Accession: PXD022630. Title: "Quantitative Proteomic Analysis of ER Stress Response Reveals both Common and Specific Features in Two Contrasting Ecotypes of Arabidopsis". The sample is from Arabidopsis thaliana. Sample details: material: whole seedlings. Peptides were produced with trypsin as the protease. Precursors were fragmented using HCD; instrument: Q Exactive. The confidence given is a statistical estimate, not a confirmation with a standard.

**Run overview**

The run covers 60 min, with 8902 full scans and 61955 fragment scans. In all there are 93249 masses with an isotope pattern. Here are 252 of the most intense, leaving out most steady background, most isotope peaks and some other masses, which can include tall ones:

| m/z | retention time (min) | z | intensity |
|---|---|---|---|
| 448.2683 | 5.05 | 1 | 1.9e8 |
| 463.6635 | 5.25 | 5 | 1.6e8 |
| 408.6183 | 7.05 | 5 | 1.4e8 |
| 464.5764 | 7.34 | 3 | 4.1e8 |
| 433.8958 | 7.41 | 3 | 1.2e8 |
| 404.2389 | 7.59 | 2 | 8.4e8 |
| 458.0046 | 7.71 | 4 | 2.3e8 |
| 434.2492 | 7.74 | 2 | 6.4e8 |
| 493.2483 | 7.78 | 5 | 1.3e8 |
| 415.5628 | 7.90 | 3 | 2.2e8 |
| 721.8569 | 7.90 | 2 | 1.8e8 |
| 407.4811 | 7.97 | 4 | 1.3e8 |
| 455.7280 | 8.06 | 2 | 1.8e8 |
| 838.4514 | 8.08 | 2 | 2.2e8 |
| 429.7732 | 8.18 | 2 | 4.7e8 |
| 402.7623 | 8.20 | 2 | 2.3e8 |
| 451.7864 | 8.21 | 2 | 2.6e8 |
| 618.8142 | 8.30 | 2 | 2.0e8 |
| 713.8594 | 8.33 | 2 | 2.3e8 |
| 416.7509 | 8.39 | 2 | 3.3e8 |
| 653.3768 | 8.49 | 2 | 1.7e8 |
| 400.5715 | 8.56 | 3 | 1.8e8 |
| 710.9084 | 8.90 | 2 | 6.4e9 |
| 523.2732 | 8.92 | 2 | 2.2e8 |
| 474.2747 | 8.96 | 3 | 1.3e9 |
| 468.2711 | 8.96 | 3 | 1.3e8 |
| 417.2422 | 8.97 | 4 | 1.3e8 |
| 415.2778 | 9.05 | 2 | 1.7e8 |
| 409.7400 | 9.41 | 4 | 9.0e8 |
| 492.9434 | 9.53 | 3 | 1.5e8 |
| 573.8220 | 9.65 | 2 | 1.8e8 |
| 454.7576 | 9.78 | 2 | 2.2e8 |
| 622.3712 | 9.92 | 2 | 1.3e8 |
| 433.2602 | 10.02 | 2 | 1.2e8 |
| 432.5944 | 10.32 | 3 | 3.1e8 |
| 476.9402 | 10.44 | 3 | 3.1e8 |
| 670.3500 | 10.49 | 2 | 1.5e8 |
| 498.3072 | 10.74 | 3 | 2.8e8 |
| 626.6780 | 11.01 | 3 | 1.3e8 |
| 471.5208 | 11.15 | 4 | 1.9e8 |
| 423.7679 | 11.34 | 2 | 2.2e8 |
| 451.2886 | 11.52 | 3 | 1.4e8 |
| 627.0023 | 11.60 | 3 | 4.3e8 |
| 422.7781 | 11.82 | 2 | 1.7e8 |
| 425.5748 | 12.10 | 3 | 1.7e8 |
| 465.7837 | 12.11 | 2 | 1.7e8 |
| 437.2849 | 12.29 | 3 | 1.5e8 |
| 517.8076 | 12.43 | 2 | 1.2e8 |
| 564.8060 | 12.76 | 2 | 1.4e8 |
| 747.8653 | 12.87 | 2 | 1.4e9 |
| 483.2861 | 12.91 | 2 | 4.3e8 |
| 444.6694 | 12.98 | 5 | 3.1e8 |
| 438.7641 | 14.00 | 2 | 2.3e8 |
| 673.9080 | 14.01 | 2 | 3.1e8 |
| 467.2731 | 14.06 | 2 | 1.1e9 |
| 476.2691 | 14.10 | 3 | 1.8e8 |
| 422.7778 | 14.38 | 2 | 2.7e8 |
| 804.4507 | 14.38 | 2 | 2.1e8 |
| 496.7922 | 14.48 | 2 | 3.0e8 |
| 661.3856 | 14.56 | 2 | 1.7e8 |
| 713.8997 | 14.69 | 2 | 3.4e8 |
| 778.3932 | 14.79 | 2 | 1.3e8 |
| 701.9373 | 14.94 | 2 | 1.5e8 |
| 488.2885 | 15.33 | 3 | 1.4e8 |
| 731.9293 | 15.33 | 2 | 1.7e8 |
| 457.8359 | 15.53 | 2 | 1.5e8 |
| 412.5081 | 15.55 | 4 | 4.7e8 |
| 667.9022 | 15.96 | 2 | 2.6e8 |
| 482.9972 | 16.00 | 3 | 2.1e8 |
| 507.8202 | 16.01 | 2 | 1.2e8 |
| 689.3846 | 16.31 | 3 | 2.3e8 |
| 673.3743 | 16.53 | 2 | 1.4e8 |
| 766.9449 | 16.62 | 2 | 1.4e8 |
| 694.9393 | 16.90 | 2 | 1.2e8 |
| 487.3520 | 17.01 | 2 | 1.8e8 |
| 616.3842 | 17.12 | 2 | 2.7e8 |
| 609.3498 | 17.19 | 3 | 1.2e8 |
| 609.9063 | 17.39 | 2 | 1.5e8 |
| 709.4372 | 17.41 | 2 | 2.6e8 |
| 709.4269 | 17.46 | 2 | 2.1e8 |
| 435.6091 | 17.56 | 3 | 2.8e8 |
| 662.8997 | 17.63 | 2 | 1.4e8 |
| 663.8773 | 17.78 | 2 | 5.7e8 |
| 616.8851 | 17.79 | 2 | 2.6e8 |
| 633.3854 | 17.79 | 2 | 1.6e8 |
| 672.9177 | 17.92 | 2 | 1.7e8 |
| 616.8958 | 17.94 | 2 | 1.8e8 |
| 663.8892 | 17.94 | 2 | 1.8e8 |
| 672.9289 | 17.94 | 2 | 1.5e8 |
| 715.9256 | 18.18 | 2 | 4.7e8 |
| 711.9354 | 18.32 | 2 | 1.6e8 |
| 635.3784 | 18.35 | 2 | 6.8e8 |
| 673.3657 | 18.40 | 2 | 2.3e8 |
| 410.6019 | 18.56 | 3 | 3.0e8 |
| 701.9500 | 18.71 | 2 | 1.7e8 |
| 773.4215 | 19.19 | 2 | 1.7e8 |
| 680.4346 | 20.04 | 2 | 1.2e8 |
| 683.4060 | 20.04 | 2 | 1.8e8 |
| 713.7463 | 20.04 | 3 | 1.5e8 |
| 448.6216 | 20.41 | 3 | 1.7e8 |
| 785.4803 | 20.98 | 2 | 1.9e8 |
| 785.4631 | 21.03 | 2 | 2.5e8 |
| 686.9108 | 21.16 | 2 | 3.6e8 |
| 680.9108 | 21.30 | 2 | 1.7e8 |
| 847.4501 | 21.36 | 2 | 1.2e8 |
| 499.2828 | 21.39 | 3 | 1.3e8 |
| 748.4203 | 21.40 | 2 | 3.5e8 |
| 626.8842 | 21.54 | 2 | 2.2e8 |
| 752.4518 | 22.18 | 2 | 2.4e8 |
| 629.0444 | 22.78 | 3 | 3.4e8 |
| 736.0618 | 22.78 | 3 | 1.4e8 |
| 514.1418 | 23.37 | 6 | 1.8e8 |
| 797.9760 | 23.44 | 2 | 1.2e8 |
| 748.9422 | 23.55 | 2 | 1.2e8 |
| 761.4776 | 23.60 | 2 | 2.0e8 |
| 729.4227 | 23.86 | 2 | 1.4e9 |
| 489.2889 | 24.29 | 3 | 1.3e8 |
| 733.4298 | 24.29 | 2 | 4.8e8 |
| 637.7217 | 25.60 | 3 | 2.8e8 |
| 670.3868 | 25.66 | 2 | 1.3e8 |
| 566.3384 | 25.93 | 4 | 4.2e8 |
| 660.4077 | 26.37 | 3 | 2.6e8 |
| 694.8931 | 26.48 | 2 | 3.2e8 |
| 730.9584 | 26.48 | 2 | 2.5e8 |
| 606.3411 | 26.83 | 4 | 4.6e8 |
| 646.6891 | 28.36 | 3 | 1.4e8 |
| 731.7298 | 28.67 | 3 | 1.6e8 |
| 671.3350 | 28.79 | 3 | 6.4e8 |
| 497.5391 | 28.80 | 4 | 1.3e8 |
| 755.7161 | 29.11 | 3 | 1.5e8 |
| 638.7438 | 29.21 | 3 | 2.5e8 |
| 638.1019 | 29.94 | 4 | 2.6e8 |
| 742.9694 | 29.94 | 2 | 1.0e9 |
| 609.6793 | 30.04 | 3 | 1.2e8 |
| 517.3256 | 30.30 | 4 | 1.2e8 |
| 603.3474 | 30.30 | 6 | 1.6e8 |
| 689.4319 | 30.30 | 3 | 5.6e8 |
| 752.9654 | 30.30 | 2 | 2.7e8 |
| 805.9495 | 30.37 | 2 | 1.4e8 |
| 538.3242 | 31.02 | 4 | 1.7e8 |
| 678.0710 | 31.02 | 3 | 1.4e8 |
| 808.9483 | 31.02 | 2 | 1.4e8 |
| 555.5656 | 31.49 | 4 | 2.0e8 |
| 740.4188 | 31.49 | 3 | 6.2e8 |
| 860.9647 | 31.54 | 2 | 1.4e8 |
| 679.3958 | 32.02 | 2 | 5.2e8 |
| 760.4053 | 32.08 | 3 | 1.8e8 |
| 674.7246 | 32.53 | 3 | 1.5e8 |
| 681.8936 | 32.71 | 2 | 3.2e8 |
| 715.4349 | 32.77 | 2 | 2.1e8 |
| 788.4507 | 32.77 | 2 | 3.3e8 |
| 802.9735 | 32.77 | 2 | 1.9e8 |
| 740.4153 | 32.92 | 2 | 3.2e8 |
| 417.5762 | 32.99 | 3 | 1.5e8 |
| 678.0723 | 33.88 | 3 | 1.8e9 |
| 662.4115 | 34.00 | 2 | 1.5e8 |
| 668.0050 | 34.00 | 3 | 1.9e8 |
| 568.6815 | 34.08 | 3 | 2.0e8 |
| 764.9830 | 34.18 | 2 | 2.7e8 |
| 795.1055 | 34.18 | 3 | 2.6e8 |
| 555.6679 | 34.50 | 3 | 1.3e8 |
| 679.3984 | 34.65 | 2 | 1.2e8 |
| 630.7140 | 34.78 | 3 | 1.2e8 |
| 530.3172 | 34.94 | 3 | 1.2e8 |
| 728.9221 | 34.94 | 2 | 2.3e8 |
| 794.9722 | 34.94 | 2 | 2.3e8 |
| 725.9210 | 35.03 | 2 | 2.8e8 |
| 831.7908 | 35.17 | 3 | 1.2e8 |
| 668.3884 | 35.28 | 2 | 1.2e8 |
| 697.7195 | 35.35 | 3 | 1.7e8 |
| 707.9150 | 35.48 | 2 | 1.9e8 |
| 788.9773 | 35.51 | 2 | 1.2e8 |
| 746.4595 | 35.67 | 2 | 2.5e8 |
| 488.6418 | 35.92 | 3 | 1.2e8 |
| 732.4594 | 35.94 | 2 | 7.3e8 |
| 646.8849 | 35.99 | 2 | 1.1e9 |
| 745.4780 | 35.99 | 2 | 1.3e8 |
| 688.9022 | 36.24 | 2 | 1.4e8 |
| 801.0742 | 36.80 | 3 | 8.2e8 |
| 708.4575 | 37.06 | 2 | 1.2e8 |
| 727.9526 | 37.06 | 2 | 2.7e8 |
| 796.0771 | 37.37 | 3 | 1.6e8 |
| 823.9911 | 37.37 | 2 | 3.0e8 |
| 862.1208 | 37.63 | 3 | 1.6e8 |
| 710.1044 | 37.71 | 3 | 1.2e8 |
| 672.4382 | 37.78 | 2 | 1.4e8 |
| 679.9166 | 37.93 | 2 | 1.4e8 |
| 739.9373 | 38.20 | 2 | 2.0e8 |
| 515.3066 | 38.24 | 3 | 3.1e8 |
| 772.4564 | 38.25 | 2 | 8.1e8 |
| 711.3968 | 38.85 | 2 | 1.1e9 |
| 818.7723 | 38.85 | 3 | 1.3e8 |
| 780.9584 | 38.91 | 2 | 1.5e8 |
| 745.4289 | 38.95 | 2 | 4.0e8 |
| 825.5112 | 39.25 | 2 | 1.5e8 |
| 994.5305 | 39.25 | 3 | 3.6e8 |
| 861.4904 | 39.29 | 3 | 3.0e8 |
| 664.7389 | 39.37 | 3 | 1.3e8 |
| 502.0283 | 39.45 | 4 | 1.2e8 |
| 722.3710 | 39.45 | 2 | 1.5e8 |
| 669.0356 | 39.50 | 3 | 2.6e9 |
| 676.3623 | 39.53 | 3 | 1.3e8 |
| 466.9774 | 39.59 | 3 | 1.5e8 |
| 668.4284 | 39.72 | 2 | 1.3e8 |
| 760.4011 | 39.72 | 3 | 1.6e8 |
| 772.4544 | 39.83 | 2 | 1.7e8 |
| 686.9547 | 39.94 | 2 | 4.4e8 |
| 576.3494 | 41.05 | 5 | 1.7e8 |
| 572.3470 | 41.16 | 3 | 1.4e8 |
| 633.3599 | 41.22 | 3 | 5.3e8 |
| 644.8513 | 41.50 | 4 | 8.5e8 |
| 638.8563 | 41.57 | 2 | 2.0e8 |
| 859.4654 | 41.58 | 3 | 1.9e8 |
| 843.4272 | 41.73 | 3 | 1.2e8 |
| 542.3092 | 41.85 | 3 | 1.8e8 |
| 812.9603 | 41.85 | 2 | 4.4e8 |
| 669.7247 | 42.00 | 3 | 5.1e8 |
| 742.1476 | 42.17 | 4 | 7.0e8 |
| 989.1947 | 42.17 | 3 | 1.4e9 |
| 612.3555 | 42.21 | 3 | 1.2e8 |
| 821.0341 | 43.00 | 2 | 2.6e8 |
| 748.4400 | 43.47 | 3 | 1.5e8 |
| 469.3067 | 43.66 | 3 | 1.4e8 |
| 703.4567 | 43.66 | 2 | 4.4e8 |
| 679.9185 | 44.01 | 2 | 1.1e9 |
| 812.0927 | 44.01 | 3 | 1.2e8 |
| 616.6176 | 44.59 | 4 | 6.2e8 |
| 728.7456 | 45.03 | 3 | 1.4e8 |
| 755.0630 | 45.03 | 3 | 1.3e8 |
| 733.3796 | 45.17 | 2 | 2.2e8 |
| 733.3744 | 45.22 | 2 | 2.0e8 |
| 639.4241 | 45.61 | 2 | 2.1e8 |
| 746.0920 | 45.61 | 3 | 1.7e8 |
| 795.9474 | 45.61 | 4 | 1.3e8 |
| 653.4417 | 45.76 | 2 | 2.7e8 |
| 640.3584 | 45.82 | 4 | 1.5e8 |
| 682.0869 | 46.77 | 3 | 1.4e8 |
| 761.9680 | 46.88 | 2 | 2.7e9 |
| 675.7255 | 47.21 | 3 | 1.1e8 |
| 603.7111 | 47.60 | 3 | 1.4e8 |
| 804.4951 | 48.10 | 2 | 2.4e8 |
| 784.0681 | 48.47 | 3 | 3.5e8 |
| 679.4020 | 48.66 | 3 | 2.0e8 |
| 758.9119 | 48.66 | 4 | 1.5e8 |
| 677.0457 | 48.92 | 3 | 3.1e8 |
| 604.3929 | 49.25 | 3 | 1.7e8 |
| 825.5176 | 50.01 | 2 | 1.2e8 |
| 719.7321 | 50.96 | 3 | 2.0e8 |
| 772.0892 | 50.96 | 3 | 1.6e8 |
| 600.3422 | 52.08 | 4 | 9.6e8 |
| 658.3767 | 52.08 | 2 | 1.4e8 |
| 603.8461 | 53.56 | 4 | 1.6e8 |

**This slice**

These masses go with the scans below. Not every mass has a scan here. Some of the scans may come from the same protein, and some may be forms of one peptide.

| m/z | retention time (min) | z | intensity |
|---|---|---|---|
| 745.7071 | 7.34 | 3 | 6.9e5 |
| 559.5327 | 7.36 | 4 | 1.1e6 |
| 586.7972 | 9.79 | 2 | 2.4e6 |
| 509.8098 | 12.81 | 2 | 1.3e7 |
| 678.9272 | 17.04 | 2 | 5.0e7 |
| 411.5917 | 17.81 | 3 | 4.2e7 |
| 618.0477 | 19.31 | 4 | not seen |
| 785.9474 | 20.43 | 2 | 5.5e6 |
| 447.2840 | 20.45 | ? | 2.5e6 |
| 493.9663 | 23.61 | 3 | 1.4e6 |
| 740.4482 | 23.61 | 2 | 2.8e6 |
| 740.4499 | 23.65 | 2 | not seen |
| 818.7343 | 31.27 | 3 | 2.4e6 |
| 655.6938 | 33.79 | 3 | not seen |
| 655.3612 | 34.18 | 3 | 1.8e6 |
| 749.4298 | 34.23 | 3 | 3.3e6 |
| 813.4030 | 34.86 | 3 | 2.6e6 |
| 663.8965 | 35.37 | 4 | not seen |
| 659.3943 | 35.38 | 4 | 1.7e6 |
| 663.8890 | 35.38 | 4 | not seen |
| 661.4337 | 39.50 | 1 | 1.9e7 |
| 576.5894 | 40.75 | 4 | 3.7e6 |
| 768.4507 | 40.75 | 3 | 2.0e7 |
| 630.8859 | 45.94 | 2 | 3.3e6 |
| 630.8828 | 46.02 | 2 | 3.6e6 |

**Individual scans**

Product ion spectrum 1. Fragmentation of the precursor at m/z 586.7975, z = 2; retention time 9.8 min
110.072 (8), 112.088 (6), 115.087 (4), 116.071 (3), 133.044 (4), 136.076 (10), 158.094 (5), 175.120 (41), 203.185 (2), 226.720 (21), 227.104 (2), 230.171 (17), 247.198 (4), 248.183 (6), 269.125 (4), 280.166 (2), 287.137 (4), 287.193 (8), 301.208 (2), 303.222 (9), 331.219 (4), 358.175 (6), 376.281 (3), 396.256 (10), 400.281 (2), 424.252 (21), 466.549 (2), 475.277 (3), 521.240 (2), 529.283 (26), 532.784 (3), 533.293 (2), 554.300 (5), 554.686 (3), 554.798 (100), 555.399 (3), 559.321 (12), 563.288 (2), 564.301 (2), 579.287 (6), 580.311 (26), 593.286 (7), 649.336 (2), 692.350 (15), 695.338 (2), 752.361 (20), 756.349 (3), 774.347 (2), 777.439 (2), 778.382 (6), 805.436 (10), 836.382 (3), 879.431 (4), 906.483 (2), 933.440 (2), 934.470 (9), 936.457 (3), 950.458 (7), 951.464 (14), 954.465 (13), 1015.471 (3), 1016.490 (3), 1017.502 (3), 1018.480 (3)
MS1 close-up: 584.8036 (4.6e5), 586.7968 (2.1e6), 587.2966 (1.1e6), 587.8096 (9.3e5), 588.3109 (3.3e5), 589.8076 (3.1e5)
Explained peaks:
y1: 175.120
y4: 580.311
y5: 695.338
b1: 331.219
b3: 593.286
b4: 756.349
y1-NH3: 158.094
y2-NH3: 287.137
y4-NH3: 563.288
y6-CH4SO: 778.382
b3-CH4SO: 529.283
b4-CH4SO: 692.350
b5-CH4SO: 805.436
b6-CH4SO: 934.470
a1: 303.222
parent-CH4SO²⁺: 554.798
immonium R-NH3: 112.088
immonium Y: 136.076
intact tag: 230.171
Top candidate: (tmt)-TM(ox)DYLER
Confidence in the match: 99%
From: Eukaryotic translation initiation factor 3 subunit A (TIF3A1, Q9LD55)

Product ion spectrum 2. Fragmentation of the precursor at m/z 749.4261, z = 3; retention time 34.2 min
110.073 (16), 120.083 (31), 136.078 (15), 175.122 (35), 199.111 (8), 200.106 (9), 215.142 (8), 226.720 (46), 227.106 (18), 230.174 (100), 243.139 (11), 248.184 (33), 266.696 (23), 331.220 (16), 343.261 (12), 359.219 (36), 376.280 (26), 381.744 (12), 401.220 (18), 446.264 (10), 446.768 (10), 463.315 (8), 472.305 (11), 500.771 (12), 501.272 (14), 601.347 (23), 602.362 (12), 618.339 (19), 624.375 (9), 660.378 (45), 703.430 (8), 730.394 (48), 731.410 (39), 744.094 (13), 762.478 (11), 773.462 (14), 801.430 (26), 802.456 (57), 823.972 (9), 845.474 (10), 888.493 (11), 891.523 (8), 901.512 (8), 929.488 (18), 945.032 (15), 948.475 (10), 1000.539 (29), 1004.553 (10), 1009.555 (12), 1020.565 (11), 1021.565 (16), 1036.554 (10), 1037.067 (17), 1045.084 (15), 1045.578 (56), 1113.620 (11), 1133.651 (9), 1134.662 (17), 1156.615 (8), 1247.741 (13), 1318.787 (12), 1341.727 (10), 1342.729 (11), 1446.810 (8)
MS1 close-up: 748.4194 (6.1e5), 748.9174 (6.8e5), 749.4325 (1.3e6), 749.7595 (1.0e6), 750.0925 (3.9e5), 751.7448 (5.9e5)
Explained peaks:
y1: 175.122
y2²⁺: 266.696
y3²⁺: 331.220
y4: 762.478
y4²⁺: 381.744
y5: 891.523
y5²⁺: 446.264
y6: 1020.565
y7: 1133.651
b1: 359.219
b2: 472.305
b3: 601.347
b4: 730.394
b5: 801.430
b6: 929.488
b7: 1000.539
b8: 1113.620
intact tag: 230.174
y5²⁺ iso1: 446.768
Top candidate: (tmt)-ELEEAQALLEETEK(tmt)R
Confidence in the match: 99%
From: Eukaryotic translation initiation factor 3 subunit A (TIF3A1, Q9LD55)

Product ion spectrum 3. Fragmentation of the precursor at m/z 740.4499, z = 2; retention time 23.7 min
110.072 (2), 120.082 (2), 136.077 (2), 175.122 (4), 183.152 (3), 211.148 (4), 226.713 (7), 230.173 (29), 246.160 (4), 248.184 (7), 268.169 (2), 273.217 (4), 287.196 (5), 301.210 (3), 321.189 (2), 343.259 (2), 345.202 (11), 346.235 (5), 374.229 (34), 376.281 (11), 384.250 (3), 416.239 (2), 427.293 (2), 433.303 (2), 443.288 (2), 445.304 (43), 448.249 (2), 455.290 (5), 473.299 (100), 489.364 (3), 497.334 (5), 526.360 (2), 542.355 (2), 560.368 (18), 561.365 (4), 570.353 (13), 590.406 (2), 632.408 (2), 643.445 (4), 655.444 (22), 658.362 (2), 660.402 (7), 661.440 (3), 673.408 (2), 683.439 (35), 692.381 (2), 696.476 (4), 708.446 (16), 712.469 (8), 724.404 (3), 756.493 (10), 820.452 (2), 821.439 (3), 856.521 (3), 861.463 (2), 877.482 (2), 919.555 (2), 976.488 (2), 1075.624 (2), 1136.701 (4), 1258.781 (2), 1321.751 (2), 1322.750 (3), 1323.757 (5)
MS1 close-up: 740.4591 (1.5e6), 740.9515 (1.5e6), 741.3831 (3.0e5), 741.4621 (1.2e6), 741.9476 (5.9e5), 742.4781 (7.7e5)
Explained peaks:
y1: 376.281
y3: 560.368
y5: 756.493
y6: 919.555
b1: 301.210
b2: 448.249
b4: 724.404
y2-H2O: 445.304
y3-H2O: 542.355
b2-CH4SO: 384.250
b3-CH4SO: 497.334
b4-CH4SO: 660.402
b6-CH4SO: 856.521
a1: 273.217
parent-CH4SO²⁺: 708.446
immonium Y: 136.077
intact tag: 230.173
y3 iso1: 561.365
Top candidate: (tmt)-AM(ox)LYPVPSK(tmt)
Confidence in the match: 99%
From: Eukaryotic translation initiation factor 3 subunit A (TIF3A1, Q9LD55)

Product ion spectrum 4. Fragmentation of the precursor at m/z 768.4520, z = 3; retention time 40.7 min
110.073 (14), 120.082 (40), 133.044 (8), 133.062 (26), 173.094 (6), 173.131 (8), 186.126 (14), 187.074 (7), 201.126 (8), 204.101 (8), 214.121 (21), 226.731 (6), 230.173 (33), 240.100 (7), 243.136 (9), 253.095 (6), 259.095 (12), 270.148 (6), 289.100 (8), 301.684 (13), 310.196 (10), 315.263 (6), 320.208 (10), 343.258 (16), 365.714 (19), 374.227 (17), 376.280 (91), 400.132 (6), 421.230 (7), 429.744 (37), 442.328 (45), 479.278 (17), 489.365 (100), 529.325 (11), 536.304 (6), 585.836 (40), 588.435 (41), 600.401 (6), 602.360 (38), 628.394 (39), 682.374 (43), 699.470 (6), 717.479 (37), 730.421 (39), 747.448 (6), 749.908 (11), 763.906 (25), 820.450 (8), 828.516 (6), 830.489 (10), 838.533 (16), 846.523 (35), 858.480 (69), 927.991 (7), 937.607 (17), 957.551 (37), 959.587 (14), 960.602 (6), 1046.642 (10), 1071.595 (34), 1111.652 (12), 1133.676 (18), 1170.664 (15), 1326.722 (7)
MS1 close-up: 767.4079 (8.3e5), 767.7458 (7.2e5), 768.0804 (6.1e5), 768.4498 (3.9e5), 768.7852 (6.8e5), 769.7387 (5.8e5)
Explained peaks:
y1: 376.280
y2: 489.365
y3: 588.435
y4: 717.479
y5: 846.523
y7: 1046.642
y8: 1133.676
b1: 343.258
b2: 442.328
b3: 602.360
b4: 730.421
b5: 858.480
b6: 957.551
b7: 1071.595
b8: 1170.664
y4-H2O: 699.470
y5-H2O: 828.516
b10-H2O: 1326.722
a1: 315.263
a5: 830.489
int SL-CO: 173.131
int VN-CO: 186.126
int SL: 201.126
int VN: 214.121
int LE: 243.136
int EE: 259.095
int C(cam)Q: 289.100
immonium C(cam): 133.044
intact tag: 230.173
Top candidate: (tmt)-IVC(cam)QQVNVSSLEEVIK(tmt)
Confidence in the match: 99%
From: Eukaryotic translation initiation factor 3 subunit A (TIF3A1, Q9LD55)

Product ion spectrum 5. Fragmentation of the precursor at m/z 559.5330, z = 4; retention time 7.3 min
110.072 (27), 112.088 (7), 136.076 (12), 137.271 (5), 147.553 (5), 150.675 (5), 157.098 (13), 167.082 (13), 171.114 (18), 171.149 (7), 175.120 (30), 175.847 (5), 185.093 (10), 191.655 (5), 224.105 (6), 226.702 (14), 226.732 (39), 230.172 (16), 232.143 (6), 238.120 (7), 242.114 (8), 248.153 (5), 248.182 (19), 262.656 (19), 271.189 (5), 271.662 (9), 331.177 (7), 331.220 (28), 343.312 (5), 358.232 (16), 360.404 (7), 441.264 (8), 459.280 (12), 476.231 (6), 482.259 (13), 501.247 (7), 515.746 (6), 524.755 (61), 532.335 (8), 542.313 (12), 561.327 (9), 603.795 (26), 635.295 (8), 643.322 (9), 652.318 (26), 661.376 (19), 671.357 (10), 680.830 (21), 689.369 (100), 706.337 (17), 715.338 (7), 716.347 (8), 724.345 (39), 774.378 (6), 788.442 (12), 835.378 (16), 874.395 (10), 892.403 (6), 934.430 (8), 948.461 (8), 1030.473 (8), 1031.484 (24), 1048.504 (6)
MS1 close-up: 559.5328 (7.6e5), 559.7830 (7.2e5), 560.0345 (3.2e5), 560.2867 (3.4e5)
Explained peaks:
y1: 175.120
y2: 331.220
y8²⁺: 476.231
y9: 1048.504
y9²⁺: 524.755
y11²⁺: 603.795
y12²⁺: 652.318
y13²⁺: 680.830
y14²⁺: 724.345
b1: 358.232
b2: 459.280
b4: 689.369
b5: 788.442
y8-NH3: 934.430
y9-NH3: 1031.484
y9-H2O²⁺: 515.746
y12-H2O²⁺: 643.322
y14-H2O²⁺: 715.338
b2-H2O: 441.264
b3-H2O: 542.313
b4-H2O: 671.357
a3: 532.335
a4: 661.376
int PS-CO: 157.098
int PS-H2O: 167.082
int PS: 185.093
int SGP-H2O: 224.105
int SGP: 242.114
immonium R-NH3: 112.088
intact tag: 230.172
Top candidate: (tmt)-QTTEVSGPSAPTSSETDRR
Confidence in the match: 90%
From: Eukaryotic translation initiation factor 3 subunit A (TIF3A1, Q9LD55)

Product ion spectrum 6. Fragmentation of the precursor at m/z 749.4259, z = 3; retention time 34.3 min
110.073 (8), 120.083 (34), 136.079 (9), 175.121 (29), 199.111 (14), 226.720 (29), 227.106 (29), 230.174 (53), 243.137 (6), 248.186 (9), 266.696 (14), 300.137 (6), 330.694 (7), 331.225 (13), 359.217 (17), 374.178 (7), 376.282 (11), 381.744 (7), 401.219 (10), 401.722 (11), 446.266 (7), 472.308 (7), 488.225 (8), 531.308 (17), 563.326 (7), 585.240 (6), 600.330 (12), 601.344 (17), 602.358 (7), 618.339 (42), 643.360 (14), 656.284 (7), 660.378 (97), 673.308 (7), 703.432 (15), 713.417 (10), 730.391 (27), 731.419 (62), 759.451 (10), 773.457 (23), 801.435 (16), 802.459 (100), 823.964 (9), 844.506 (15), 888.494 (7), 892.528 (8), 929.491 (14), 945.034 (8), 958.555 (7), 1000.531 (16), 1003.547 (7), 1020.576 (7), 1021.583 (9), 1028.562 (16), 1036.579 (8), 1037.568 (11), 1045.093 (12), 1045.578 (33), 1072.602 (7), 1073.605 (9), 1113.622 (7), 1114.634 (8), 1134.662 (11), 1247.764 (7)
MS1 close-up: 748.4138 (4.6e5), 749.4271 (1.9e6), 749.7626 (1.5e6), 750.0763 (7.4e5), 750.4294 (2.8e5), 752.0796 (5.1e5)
Same precursor as scan 2 and at about the same time. Shared peaks include scan 2's b7, b8, y1, y2²⁺, y3²⁺, y4²⁺, y5²⁺ and y6.
Explained peaks:
y1: 175.121
y2²⁺: 266.696
y3²⁺: 331.225
y4²⁺: 381.744
y5²⁺: 446.266
y6: 1020.576
b1: 359.217
b2: 472.308
b3: 601.344
b4: 730.391
b5: 801.435
b6: 929.491
b7: 1000.531
b8: 1113.622
b14²⁺: 1036.579
y6-NH3: 1003.547
intact tag: 230.174
y6 iso1: 1021.583
b8 iso1: 1114.634
Top candidate: (tmt)-ELEEAQALLEETEK(tmt)R
Confidence in the match: 99%
From: Eukaryotic translation initiation factor 3 subunit A (TIF3A1, Q9LD55)

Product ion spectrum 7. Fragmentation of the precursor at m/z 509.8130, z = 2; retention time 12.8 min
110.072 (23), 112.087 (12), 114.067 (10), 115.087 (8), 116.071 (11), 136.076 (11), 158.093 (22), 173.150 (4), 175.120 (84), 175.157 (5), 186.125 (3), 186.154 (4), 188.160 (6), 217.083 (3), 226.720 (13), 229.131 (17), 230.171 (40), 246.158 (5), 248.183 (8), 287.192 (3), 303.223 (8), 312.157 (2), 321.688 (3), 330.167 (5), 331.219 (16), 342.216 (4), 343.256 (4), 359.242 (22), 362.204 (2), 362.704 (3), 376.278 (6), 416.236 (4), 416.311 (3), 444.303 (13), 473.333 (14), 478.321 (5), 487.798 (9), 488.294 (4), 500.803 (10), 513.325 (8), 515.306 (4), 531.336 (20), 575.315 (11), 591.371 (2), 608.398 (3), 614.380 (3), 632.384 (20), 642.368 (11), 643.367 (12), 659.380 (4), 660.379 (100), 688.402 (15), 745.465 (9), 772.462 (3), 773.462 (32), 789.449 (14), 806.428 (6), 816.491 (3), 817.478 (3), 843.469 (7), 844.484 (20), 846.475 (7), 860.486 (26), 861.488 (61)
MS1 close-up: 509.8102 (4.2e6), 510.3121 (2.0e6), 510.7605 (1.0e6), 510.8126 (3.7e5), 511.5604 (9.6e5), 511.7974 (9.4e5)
Explained peaks:
y1: 175.120
y2: 246.158
y3: 359.242
y5: 575.315
y6: 688.402
b1: 331.219
b2: 444.303
b3: 531.336
b4: 660.379
b5: 773.462
y1-NH3: 158.093
y2-NH3: 229.131
y3-NH3: 342.216
b3-H2O: 513.325
b4-H2O: 642.368
a1: 303.223
a2: 416.311
a4: 632.384
a5: 745.465
parent-H2O²⁺: 500.803
int SE: 217.083
int LSE-H2O: 312.157
int LSE: 330.167
immonium R-NH3: 112.087
intact tag: 230.171
Top candidate: (tmt)-TLSEIAR
Confidence in the match: 99%
From: 1-aminocyclopropane-1-carboxylate oxidase 5 (At1g77330, Q0WPW4)

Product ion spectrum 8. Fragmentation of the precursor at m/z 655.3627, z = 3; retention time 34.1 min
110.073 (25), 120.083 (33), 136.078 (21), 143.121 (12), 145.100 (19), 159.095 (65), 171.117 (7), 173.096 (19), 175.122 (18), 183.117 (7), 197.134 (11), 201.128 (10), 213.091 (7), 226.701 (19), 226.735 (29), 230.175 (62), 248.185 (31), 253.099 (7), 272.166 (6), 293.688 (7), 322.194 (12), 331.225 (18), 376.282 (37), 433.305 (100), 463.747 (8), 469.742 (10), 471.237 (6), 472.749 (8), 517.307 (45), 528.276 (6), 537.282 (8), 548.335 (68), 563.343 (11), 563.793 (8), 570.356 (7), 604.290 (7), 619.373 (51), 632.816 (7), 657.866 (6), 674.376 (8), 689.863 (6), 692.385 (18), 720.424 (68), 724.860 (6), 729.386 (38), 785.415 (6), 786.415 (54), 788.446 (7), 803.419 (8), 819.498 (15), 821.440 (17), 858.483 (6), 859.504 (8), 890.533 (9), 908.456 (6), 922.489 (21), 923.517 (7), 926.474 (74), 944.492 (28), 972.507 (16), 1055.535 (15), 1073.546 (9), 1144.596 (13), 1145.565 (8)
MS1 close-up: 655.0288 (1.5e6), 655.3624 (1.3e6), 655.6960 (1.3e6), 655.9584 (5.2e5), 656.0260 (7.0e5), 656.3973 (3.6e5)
Explained peaks:
y1: 376.282
y2: 433.305
y3: 548.335
y4: 619.373
y5: 720.424
y6: 819.498
y7: 890.533
b1: 331.225
b2: 517.307
b4: 729.386
b5: 786.415
b6: 972.507
b7: 1073.546
b8: 1144.596
b7-H2O: 1055.535
a6: 944.492
int AV-CO: 143.121
int TA-CO: 145.100
int AV: 171.117
int TA: 173.096
int VT-H2O: 183.117
int VT: 201.128
int PD: 213.091
int TAV: 272.166
immonium W: 159.095
intact tag: 230.175
Top candidate: (tmt)-TWPDGWTAVTADGK(tmt) via the M+1 peak
Confidence in the match: 99%
From: Methionine aminopeptidase 1A (MAP1A, Q9SLN5)

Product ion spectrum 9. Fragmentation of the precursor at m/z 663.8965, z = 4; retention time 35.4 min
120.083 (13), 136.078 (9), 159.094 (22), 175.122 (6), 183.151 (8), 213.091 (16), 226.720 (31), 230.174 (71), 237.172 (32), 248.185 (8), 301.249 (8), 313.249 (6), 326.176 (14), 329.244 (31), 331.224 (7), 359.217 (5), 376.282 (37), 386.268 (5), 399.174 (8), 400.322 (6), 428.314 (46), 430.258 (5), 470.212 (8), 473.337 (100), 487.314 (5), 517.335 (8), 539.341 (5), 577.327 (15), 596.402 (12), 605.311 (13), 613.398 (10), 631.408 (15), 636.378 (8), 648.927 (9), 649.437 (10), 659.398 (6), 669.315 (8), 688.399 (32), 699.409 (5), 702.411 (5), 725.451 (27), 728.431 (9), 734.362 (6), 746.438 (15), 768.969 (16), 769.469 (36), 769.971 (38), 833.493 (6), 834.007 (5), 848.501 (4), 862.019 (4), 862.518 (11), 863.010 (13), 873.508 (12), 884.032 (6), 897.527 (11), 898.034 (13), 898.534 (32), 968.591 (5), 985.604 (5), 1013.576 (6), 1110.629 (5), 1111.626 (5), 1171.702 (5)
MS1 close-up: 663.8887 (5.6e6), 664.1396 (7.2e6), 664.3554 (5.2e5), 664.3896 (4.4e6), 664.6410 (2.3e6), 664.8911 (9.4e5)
Explained peaks:
y1: 376.282
y2: 473.337
y2²⁺: 237.172
y4: 631.408
y5: 746.438
b1: 329.244
b2: 428.314
b4: 596.402
b5: 725.451
b10²⁺: 768.969
b12²⁺: 897.527
y4-H2O: 613.398
y5-H2O: 728.431
a1: 301.249
a2: 400.322
parent-H2O⁴⁺: 659.398
int PD: 213.091
int PDW: 399.174
int PDWA: 470.212
int EK(tmt): 487.314
int EK(tmt)PD: 699.409
immonium W: 159.094
intact tag: 230.174
b12²⁺ iso1: 898.034
Top candidate: (tmt)-VVPAEIEK(tmt)PDWAIDGTPK(tmt)
Confidence in the match: 99%
From: Methionine aminopeptidase 1A (MAP1A, Q9SLN5)

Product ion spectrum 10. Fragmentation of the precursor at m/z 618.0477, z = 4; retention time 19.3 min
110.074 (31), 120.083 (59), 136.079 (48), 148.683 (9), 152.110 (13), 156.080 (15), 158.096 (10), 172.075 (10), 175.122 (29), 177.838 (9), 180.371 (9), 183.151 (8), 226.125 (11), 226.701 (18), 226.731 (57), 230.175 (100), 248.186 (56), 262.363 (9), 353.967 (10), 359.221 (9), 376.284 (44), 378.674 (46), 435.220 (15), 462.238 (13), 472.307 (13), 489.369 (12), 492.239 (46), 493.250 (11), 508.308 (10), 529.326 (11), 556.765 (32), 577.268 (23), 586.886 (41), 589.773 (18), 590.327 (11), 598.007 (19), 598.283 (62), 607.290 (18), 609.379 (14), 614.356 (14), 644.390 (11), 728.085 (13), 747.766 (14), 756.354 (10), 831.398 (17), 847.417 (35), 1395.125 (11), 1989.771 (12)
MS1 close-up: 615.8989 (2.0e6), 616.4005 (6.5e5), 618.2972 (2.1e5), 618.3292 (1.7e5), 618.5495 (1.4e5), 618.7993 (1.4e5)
Explained peaks:
y1: 175.122
y4: 462.238
y5: 577.268
y8: 847.417
b5: 756.354
b5²⁺: 378.674
b6²⁺: 435.220
b7²⁺: 492.239
b8²⁺: 556.765
b9²⁺: 607.290
y1-NH3: 158.096
b9-H2O²⁺: 598.283
b13-H2O²⁺: 831.398
int GN: 172.075
immonium H: 110.074
immonium F: 120.083
immonium Y: 136.079
intact tag: 230.175
Top candidate: (tmt)-GC(cam)HGDLNETYFVGNVDEASR
Confidence in the match: 90%
From: Methionine aminopeptidase 1A (MAP1A, Q9SLN5)

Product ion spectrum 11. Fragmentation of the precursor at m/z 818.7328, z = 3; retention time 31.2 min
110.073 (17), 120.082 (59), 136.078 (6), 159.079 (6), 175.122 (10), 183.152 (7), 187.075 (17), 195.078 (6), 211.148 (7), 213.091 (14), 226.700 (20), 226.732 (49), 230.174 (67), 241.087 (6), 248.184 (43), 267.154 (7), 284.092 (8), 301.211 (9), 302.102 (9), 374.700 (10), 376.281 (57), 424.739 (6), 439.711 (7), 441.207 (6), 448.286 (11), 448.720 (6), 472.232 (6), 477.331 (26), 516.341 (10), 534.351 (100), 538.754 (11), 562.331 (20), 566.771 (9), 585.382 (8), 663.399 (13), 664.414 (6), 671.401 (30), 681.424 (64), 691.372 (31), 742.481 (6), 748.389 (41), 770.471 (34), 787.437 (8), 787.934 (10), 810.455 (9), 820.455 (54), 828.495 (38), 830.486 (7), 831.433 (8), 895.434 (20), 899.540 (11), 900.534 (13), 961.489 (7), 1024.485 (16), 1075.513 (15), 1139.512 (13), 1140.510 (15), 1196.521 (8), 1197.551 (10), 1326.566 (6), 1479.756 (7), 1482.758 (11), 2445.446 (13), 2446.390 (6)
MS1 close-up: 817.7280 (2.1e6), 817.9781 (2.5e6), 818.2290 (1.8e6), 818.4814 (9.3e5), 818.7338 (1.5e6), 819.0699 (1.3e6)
Explained peaks:
y1: 376.281
y2: 477.331
y3: 534.351
y4: 681.424
y5: 828.495
y6: 899.540
b1: 301.211
b2: 448.286
b3: 562.331
b4: 691.372
b5: 748.389
b6: 895.434
b7: 1024.485
b8: 1139.512
b9: 1196.521
y3-H2O: 516.341
y4-H2O: 663.399
b6-CH4SO: 831.433
b8-CH4SO: 1075.513
int GT: 159.079
int EG: 187.075
int EDG-H2O: 284.092
int EDG: 302.102
immonium F: 120.082
intact tag: 230.174
b8 iso1: 1140.510
Top candidate: (tmt)-AFNEGM(ox)EDGEETAFFGTK(tmt)
Confidence in the match: 99%
From: 1-aminocyclopropane-1-carboxylate oxidase 5 (At1g77330, Q0WPW4)

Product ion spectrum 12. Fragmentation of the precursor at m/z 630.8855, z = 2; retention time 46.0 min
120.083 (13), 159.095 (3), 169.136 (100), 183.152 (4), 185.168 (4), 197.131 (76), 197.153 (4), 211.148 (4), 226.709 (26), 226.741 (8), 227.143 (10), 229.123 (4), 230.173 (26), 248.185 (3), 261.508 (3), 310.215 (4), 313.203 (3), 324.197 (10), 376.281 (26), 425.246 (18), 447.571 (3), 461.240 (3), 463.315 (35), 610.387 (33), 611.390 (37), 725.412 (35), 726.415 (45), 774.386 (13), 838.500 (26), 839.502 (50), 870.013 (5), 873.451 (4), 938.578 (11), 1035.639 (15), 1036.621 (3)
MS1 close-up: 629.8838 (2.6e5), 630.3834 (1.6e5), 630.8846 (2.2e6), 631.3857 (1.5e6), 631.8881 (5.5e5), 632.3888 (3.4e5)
Explained peaks:
y1: 376.281
y2: 463.315
y3: 610.387
y4: 725.412
y5: 838.500
b2: 227.143
b3: 324.197
int IPV: 310.215
int PVID: 425.246
immonium F: 120.083
intact tag: 230.173
Top candidate: (ac)-AIPVIDFSK(tmt)
Confidence in the match: 99%
From: 1-aminocyclopropane-1-carboxylate oxidase 5 (At1g77330, Q0WPW4)

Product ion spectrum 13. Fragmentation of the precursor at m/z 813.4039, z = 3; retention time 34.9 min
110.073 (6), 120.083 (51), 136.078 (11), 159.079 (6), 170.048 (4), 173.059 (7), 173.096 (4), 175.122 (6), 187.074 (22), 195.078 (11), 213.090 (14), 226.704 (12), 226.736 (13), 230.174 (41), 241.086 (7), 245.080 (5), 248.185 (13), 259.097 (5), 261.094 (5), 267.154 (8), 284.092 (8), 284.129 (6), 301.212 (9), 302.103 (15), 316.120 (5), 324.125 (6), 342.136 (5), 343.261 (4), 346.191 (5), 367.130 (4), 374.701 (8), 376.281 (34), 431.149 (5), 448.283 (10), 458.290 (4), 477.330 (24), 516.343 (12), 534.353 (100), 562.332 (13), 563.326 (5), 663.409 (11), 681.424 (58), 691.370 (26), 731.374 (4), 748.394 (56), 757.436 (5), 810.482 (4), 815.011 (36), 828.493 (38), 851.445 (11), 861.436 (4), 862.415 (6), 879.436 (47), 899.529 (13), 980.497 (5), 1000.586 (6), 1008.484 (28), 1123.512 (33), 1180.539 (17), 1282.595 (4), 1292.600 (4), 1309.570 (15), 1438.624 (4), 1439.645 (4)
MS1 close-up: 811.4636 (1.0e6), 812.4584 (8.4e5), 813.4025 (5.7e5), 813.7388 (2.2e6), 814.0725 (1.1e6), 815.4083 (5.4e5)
Relative to scan 11, the neutral mass is about 15.99 Da lighter. Recurring here: scan 11's b4, b5, y1, y2, y3, y4, y5 and y6. Shifted by that mass: that scan's b6 to 879.436, b7 to 1008.484, b8 to 1123.512, b9 to 1180.539.
Explained peaks:
y1: 376.281
y2: 477.330
y3: 534.353
y4: 681.424
y5: 828.493
y6: 899.529
y7: 1000.586
b1: 301.212
b2: 448.283
b3: 562.332
b4: 691.370
b5: 748.394
b6: 879.436
b7: 1008.484
b8: 1123.512
b9: 1180.539
b10: 1309.570
b11: 1438.624
y3-H2O: 516.343
y4-H2O: 663.409
y5-H2O: 810.482
b5-NH3: 731.374
b6-NH3: 862.415
a6: 851.445
a7: 980.497
int GT: 159.079
int DG: 173.059
int TA: 173.096
int EG: 187.074
int EE-H2O: 241.086
int ED: 245.080
int EE: 259.097
int ME: 261.094
int EDG-H2O: 284.092
int EDG: 302.103
int GEE: 316.120
int EDGE: 431.149
immonium F: 120.083
intact tag: 230.174
b3 iso1: 563.326
b11 iso1: 1439.645
Top candidate: (tmt)-AFNEGMEDGEETAFFGTK(tmt)
Confidence in the match: 99%
From: 1-aminocyclopropane-1-carboxylate oxidase 5 (At1g77330, Q0WPW4)

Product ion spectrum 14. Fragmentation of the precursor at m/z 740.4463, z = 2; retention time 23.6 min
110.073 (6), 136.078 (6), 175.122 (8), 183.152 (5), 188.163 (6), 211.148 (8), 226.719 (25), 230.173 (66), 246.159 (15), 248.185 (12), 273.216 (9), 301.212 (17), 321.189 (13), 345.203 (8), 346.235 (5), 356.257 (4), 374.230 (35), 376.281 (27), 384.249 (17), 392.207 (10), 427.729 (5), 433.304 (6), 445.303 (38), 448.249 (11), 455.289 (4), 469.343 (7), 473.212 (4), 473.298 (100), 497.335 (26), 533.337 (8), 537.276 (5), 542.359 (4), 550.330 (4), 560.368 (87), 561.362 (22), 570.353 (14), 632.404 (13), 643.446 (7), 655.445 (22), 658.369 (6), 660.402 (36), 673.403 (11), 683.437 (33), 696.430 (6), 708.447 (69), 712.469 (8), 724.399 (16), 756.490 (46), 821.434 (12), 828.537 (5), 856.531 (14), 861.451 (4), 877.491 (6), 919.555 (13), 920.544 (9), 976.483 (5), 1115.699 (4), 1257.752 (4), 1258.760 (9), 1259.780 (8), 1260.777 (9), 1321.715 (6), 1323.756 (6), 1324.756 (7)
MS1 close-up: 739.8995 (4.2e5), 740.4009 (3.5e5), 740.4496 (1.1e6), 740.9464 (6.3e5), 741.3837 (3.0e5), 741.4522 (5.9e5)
The same precursor as scan 3 and at about the same time. The peaks in common include that scan's b1, b2, b4, y1, y3, y5 and y6.
Explained peaks:
y1: 376.281
y3: 560.368
y5: 756.490
y6: 919.555
b1: 301.212
b2: 448.249
b4: 724.399
y2-H2O: 445.303
y3-H2O: 542.359
b2-CH4SO: 384.249
b3-CH4SO: 497.335
b4-CH4SO: 660.402
b6-CH4SO: 856.531
a1: 273.216
a3: 533.337
parent-CH4SO²⁺: 708.447
immonium Y: 136.078
intact tag: 230.173
y3 iso1: 561.362
y6 iso1: 920.544
Top candidate: (tmt)-AM(ox)LYPVPSK(tmt)
Confidence in the match: 99%
From: Eukaryotic translation initiation factor 3 subunit A (TIF3A1, Q9LD55)

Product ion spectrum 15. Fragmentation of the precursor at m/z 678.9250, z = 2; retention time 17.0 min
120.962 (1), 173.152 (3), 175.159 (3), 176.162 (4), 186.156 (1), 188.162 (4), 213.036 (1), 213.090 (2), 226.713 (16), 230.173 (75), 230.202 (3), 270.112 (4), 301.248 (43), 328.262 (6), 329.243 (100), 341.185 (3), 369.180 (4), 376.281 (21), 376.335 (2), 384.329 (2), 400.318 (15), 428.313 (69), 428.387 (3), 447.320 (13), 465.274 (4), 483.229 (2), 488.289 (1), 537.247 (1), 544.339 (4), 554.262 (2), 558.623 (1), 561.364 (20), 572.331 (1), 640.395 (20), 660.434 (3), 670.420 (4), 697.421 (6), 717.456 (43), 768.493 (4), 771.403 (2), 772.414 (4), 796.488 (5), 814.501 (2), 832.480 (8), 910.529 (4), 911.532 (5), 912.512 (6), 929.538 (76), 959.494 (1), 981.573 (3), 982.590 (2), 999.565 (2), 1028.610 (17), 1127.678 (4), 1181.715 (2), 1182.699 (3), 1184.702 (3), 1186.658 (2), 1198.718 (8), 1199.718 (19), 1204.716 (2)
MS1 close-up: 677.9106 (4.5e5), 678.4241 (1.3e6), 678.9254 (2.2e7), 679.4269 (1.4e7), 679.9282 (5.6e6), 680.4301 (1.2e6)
Explained peaks:
y1: 376.281
y2: 447.320
y3: 561.364
y4: 660.434
y5: 717.456
y6: 832.480
y7: 929.538
y7²⁺: 465.274
y8: 1028.610
b1: 329.243
b2: 428.313
b4: 640.395
b5: 697.421
b6: 796.488
b7: 910.529
b8: 981.573
y3-NH3: 544.339
y7-H2O: 911.532
y7-NH3: 912.512
a1: 301.248
a2: 400.318
a6: 768.493
int PD: 213.090
int PDG: 270.112
int VPDG: 369.180
int PDGVN: 483.229
int PDGVNA: 554.262
intact tag: 230.173
b8 iso1: 982.590
Top candidate: (tmt)-VVPDGVNAK(tmt)
Confidence in the match: 99%
From: Large ribosomal subunit protein uL16z (RPL10A, Q93VT9)

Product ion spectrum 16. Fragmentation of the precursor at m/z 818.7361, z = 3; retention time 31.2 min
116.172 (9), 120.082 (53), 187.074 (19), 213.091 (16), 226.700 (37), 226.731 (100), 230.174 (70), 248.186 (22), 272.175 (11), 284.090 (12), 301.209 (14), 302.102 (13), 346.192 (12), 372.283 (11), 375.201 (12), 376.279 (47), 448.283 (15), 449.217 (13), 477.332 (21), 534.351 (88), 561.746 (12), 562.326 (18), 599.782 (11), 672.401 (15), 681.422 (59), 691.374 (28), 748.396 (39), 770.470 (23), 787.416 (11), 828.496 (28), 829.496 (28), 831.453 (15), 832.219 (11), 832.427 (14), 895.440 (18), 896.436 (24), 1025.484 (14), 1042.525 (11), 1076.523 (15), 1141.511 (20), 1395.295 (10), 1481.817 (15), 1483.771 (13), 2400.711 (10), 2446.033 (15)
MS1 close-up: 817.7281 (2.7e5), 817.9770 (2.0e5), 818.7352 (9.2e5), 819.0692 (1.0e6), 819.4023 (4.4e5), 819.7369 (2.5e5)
The same precursor as scan 11 and at about the same time. Shared peaks include that scan's b4, b5, b6, y1, y2, y3, y4 and y5.
Explained peaks:
y1: 376.279
y2: 477.332
y3: 534.351
y4: 681.422
y5: 828.496
b1: 301.209
b2: 448.283
b3: 562.326
b4: 691.374
b5: 748.396
b6: 895.440
int EDG-H2O: 284.090
int EDG: 302.102
int ETAF: 449.217
immonium F: 120.082
intact tag: 230.174
y5 iso1: 829.496
Top candidate: (tmt)-AFNEGM(ox)EDGEETAFFGTK(tmt)
Confidence in the match: 99%
From: 1-aminocyclopropane-1-carboxylate oxidase 5 (At1g77330, Q0WPW4)

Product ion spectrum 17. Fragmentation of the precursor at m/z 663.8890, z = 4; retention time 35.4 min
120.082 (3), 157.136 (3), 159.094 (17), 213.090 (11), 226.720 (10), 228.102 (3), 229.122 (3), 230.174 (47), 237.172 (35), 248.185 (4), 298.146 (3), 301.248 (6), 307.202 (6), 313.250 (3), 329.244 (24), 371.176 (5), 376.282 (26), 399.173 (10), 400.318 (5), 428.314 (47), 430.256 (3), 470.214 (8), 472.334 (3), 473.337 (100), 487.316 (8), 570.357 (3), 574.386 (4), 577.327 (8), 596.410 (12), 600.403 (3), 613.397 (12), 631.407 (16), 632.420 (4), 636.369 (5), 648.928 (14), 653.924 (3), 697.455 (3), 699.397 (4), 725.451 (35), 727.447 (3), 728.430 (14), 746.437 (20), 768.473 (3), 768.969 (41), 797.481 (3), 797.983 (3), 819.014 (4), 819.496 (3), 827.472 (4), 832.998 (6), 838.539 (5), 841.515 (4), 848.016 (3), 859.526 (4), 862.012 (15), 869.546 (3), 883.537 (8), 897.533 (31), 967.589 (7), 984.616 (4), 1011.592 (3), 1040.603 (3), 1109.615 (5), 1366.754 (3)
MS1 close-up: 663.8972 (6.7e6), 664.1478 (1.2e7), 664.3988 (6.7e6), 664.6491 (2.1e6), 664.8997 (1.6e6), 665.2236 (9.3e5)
The same precursor as scan 9 and at about the same time. The peaks in common include that scan's b5, b10²⁺, b12²⁺, y1, y2, y2²⁺, y4 and y5.
Explained peaks:
y1: 376.282
y2: 473.337
y2²⁺: 237.172
y3: 574.386
y4: 631.407
y5: 746.437
y6: 859.526
b1: 329.244
b2: 428.314
b4: 596.410
b5: 725.451
b6: 838.539
b7: 967.589
b10²⁺: 768.969
b11²⁺: 862.012
b12²⁺: 897.533
b14²⁺: 1011.592
y4-H2O: 613.397
y4-H2O²⁺: 307.202
y5-H2O: 728.430
y6-H2O: 841.515
b8-H2O²⁺: 653.924
a1: 301.248
a2: 400.318
a5: 697.455
int PD: 213.090
int ID: 229.122
int PAE: 298.146
int PDW: 399.173
int PDWA: 470.214
int EK(tmt): 487.316
int K(tmt)PD: 570.357
int IEK(tmt): 600.403
int EK(tmt)PD: 699.397
immonium W: 159.094
intact tag: 230.174
y4 iso1: 632.420
Top candidate: (tmt)-VVPAEIEK(tmt)PDWAIDGTPK(tmt)
Confidence in the match: 99%
From: Methionine aminopeptidase 1A (MAP1A, Q9SLN5)

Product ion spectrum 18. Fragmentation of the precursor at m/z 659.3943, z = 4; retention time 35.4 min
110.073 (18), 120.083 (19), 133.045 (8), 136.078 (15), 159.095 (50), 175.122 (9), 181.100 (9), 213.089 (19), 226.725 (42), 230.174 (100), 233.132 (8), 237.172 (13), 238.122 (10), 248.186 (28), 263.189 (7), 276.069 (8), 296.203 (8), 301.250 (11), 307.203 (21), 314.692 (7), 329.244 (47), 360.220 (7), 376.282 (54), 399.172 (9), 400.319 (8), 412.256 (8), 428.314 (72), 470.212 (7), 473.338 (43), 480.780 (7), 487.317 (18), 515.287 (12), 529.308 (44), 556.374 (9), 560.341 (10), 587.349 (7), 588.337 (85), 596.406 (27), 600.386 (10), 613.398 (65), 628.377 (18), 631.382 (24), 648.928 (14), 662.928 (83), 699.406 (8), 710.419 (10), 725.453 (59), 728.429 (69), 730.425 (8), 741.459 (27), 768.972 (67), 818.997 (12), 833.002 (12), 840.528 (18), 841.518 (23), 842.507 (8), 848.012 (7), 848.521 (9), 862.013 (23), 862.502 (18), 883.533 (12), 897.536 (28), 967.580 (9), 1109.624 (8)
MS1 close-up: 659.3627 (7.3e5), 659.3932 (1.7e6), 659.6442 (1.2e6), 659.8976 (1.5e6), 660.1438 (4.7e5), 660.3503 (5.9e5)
Compared with scan 17, the neutral mass is about 17.98 Da lighter. The peaks in common include that scan's b5, b7, b10²⁺, b11²⁺, b12²⁺, y1, y2 and y2²⁺.
Explained peaks:
y1: 376.282
y2: 473.338
y2²⁺: 237.172
y3: 556.374
y4: 613.398
y4²⁺: 307.203
y5: 728.429
y6: 841.518
b1: 329.244
b2: 428.314
b4: 596.406
b5: 725.453
b7: 967.580
b8²⁺: 662.928
b10²⁺: 768.972
b11²⁺: 862.013
b12²⁺: 897.536
y5-H2O: 710.419
y6-H2O²⁺: 412.256
a1: 301.250
a2: 400.319
int T(-h2o)P: 181.100
int PD: 213.089
int GT(-h2o)P: 238.122
int PDW: 399.172
int PDWA: 470.212
int EK(tmt): 487.317
int EK(tmt)PD: 699.406
immonium W: 159.095
intact tag: 230.174
y6 iso1: 842.507
b11²⁺ iso1: 862.502
Top candidate: (tmt)-VVPAEIEK(tmt)PDWAIDGT(-h2o)PK(tmt)
Confidence in the match: 90%
From: Methionine aminopeptidase 1A (MAP1A, Q9SLN5)

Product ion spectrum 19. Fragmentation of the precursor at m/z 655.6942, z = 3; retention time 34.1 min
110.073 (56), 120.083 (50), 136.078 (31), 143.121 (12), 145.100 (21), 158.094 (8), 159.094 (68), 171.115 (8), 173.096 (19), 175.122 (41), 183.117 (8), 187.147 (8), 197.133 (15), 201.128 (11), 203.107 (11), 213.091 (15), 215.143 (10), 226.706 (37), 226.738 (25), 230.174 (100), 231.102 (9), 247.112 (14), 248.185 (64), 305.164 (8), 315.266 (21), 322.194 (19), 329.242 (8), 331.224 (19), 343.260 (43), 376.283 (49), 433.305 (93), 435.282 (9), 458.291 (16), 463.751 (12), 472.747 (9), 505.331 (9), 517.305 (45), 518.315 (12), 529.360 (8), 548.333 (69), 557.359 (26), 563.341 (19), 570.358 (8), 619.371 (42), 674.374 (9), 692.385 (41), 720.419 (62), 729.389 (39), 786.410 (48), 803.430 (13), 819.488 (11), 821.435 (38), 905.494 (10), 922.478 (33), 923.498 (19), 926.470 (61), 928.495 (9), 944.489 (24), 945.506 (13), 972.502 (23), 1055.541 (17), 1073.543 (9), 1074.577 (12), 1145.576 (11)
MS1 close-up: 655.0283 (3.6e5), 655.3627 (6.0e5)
Explained peaks:
y1: 376.283
y2: 433.305
y3: 548.333
y4: 619.371
y5: 720.419
y6: 819.488
b1: 331.224
b2: 517.305
b4: 729.389
b5: 786.410
b6: 972.502
b7: 1073.543
b7-H2O: 1055.541
a6: 944.489
immonium W: 159.094
intact tag: 230.174
b2 iso1: 518.315
a6 iso1: 945.506
Top candidate: (tmt)-TWPDGWTAVTADGK(tmt) via the M+2 peak
Confidence in the match: 99%
From: Methionine aminopeptidase 1A (MAP1A, Q9SLN5)

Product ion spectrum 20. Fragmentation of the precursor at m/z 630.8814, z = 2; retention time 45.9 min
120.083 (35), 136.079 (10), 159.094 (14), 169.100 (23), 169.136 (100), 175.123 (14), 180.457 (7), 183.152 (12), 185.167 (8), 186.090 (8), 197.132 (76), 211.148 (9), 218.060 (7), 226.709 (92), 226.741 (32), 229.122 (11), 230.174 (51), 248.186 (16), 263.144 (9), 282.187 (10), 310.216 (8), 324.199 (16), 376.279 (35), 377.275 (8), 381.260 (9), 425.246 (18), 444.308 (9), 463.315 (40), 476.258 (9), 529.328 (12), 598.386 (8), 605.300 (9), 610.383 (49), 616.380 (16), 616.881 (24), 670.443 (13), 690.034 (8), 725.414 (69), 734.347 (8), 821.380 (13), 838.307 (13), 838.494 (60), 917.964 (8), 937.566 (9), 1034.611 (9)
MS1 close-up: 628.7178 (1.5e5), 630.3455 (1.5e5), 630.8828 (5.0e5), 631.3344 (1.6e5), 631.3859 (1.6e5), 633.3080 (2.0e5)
The same precursor as scan 12 and at about the same time. The peaks in common include scan 12's b3, y1, y2, y3, y4 and y5.
Explained peaks:
y1: 376.279
y2: 463.315
y3: 610.383
y4: 725.414
y5: 838.494
y6: 937.566
y7: 1034.611
b3: 324.199
int IPV: 310.216
int PVID: 425.246
immonium F: 120.083
intact tag: 230.174
Top candidate: (ac)-AIPVIDFSK(tmt)
Confidence in the match: 99%
From: 1-aminocyclopropane-1-carboxylate oxidase 5 (At1g77330, Q0WPW4)

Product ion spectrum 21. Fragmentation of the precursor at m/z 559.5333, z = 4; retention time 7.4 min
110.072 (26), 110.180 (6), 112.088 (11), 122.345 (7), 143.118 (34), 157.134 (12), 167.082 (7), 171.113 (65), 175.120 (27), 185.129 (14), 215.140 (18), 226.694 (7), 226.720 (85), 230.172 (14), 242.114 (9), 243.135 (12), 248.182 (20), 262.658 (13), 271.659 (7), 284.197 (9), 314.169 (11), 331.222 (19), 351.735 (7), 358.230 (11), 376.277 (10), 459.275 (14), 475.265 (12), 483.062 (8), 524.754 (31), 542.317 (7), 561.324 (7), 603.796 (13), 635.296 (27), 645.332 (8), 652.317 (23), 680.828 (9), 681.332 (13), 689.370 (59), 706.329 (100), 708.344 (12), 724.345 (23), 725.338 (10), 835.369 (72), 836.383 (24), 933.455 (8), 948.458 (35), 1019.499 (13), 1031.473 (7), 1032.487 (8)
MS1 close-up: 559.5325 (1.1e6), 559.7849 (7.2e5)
Same precursor as scan 5 and at about the same time. The peaks in common include scan 5's b4, y1, y2, y9²⁺, y11²⁺, y12²⁺, y13²⁺ and y14²⁺.
Explained peaks:
y1: 175.120
y2: 331.222
y9²⁺: 524.754
y11²⁺: 603.796
y12²⁺: 652.317
y13²⁺: 680.828
y14²⁺: 724.345
b1: 358.230
b2: 459.275
b4: 689.370
y9-NH3: 1031.473
b3-H2O: 542.317
int SGP: 242.114
immonium R-NH3: 112.088
intact tag: 230.172
y13²⁺ iso1: 681.332
y9-NH3 iso1: 1032.487
Top candidate: (tmt)-QTTEVSGPSAPTSSETDRR
Confidence in the match: 90%
From: Eukaryotic translation initiation factor 3 subunit A (TIF3A1, Q9LD55)

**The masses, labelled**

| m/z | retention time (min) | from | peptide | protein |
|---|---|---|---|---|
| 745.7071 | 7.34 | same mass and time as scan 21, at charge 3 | (tmt)-QTTEVSGPSAPTSSETDRR | TIF3A1 |
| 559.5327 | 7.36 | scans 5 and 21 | (tmt)-QTTEVSGPSAPTSSETDRR | TIF3A1 |
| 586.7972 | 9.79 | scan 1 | (tmt)-TM(ox)DYLER | TIF3A1 |
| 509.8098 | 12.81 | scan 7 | (tmt)-TLSEIAR | At1g77330 |
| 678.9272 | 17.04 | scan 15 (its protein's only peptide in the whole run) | (tmt)-VVPDGVNAK(tmt) | RPL10A (rests on one peptide) |
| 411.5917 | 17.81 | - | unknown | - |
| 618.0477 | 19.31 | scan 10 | (tmt)-GC(cam)HGDLNETYFVGNVDEASR | MAP1A |
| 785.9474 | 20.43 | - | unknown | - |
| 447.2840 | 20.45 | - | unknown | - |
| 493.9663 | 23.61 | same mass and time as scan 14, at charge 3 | (tmt)-AM(ox)LYPVPSK(tmt) | TIF3A1 |
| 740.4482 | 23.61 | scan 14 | (tmt)-AM(ox)LYPVPSK(tmt) | TIF3A1 |
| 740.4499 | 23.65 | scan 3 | (tmt)-AM(ox)LYPVPSK(tmt) | TIF3A1 |
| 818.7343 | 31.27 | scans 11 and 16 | (tmt)-AFNEGM(ox)EDGEETAFFGTK(tmt) | At1g77330 |
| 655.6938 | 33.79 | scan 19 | (tmt)-TWPDGWTAVTADGK(tmt) via the M+2 peak | MAP1A |
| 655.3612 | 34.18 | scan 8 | (tmt)-TWPDGWTAVTADGK(tmt) via the M+1 peak | MAP1A |
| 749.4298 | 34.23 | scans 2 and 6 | (tmt)-ELEEAQALLEETEK(tmt)R | TIF3A1 |
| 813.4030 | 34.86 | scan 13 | (tmt)-AFNEGMEDGEETAFFGTK(tmt) | At1g77330 |
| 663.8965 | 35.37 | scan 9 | (tmt)-VVPAEIEK(tmt)PDWAIDGTPK(tmt) | MAP1A |
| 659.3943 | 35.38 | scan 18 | (tmt)-VVPAEIEK(tmt)PDWAIDGT(-h2o)PK(tmt) | MAP1A |
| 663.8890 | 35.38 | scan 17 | (tmt)-VVPAEIEK(tmt)PDWAIDGTPK(tmt) | MAP1A |
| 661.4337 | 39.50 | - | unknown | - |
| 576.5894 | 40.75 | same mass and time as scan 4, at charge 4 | (tmt)-IVC(cam)QQVNVSSLEEVIK(tmt) | TIF3A1 |
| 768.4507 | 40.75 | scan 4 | (tmt)-IVC(cam)QQVNVSSLEEVIK(tmt) | TIF3A1 |
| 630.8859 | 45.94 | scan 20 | (ac)-AIPVIDFSK(tmt) | At1g77330 |
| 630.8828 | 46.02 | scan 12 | (ac)-AIPVIDFSK(tmt) | At1g77330 |

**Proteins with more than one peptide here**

- Scans 1, 2, 3, 4, 5, 6, 14 and 21: 5 peptides of Eukaryotic translation initiation factor 3 subunit A (TIF3A1, Q9LD55). These scans cover residues 75-90, 534-542, 628-642, 687-693 and 903-921 of its 987 residues.
- Scans 7, 11, 12, 13, 16 and 20: 3 peptides of 1-aminocyclopropane-1-carboxylate oxidase 5 (At1g77330, Q0WPW4). These scans cover residues 2-10, 19-25 and 144-161 of its 307 residues.
- Scans 8, 9, 10, 17, 18 and 19: 3 peptides of Methionine aminopeptidase 1A (MAP1A, Q9SLN5). These scans cover residues 111-128, 238-257 and 350-363 of its 398 residues.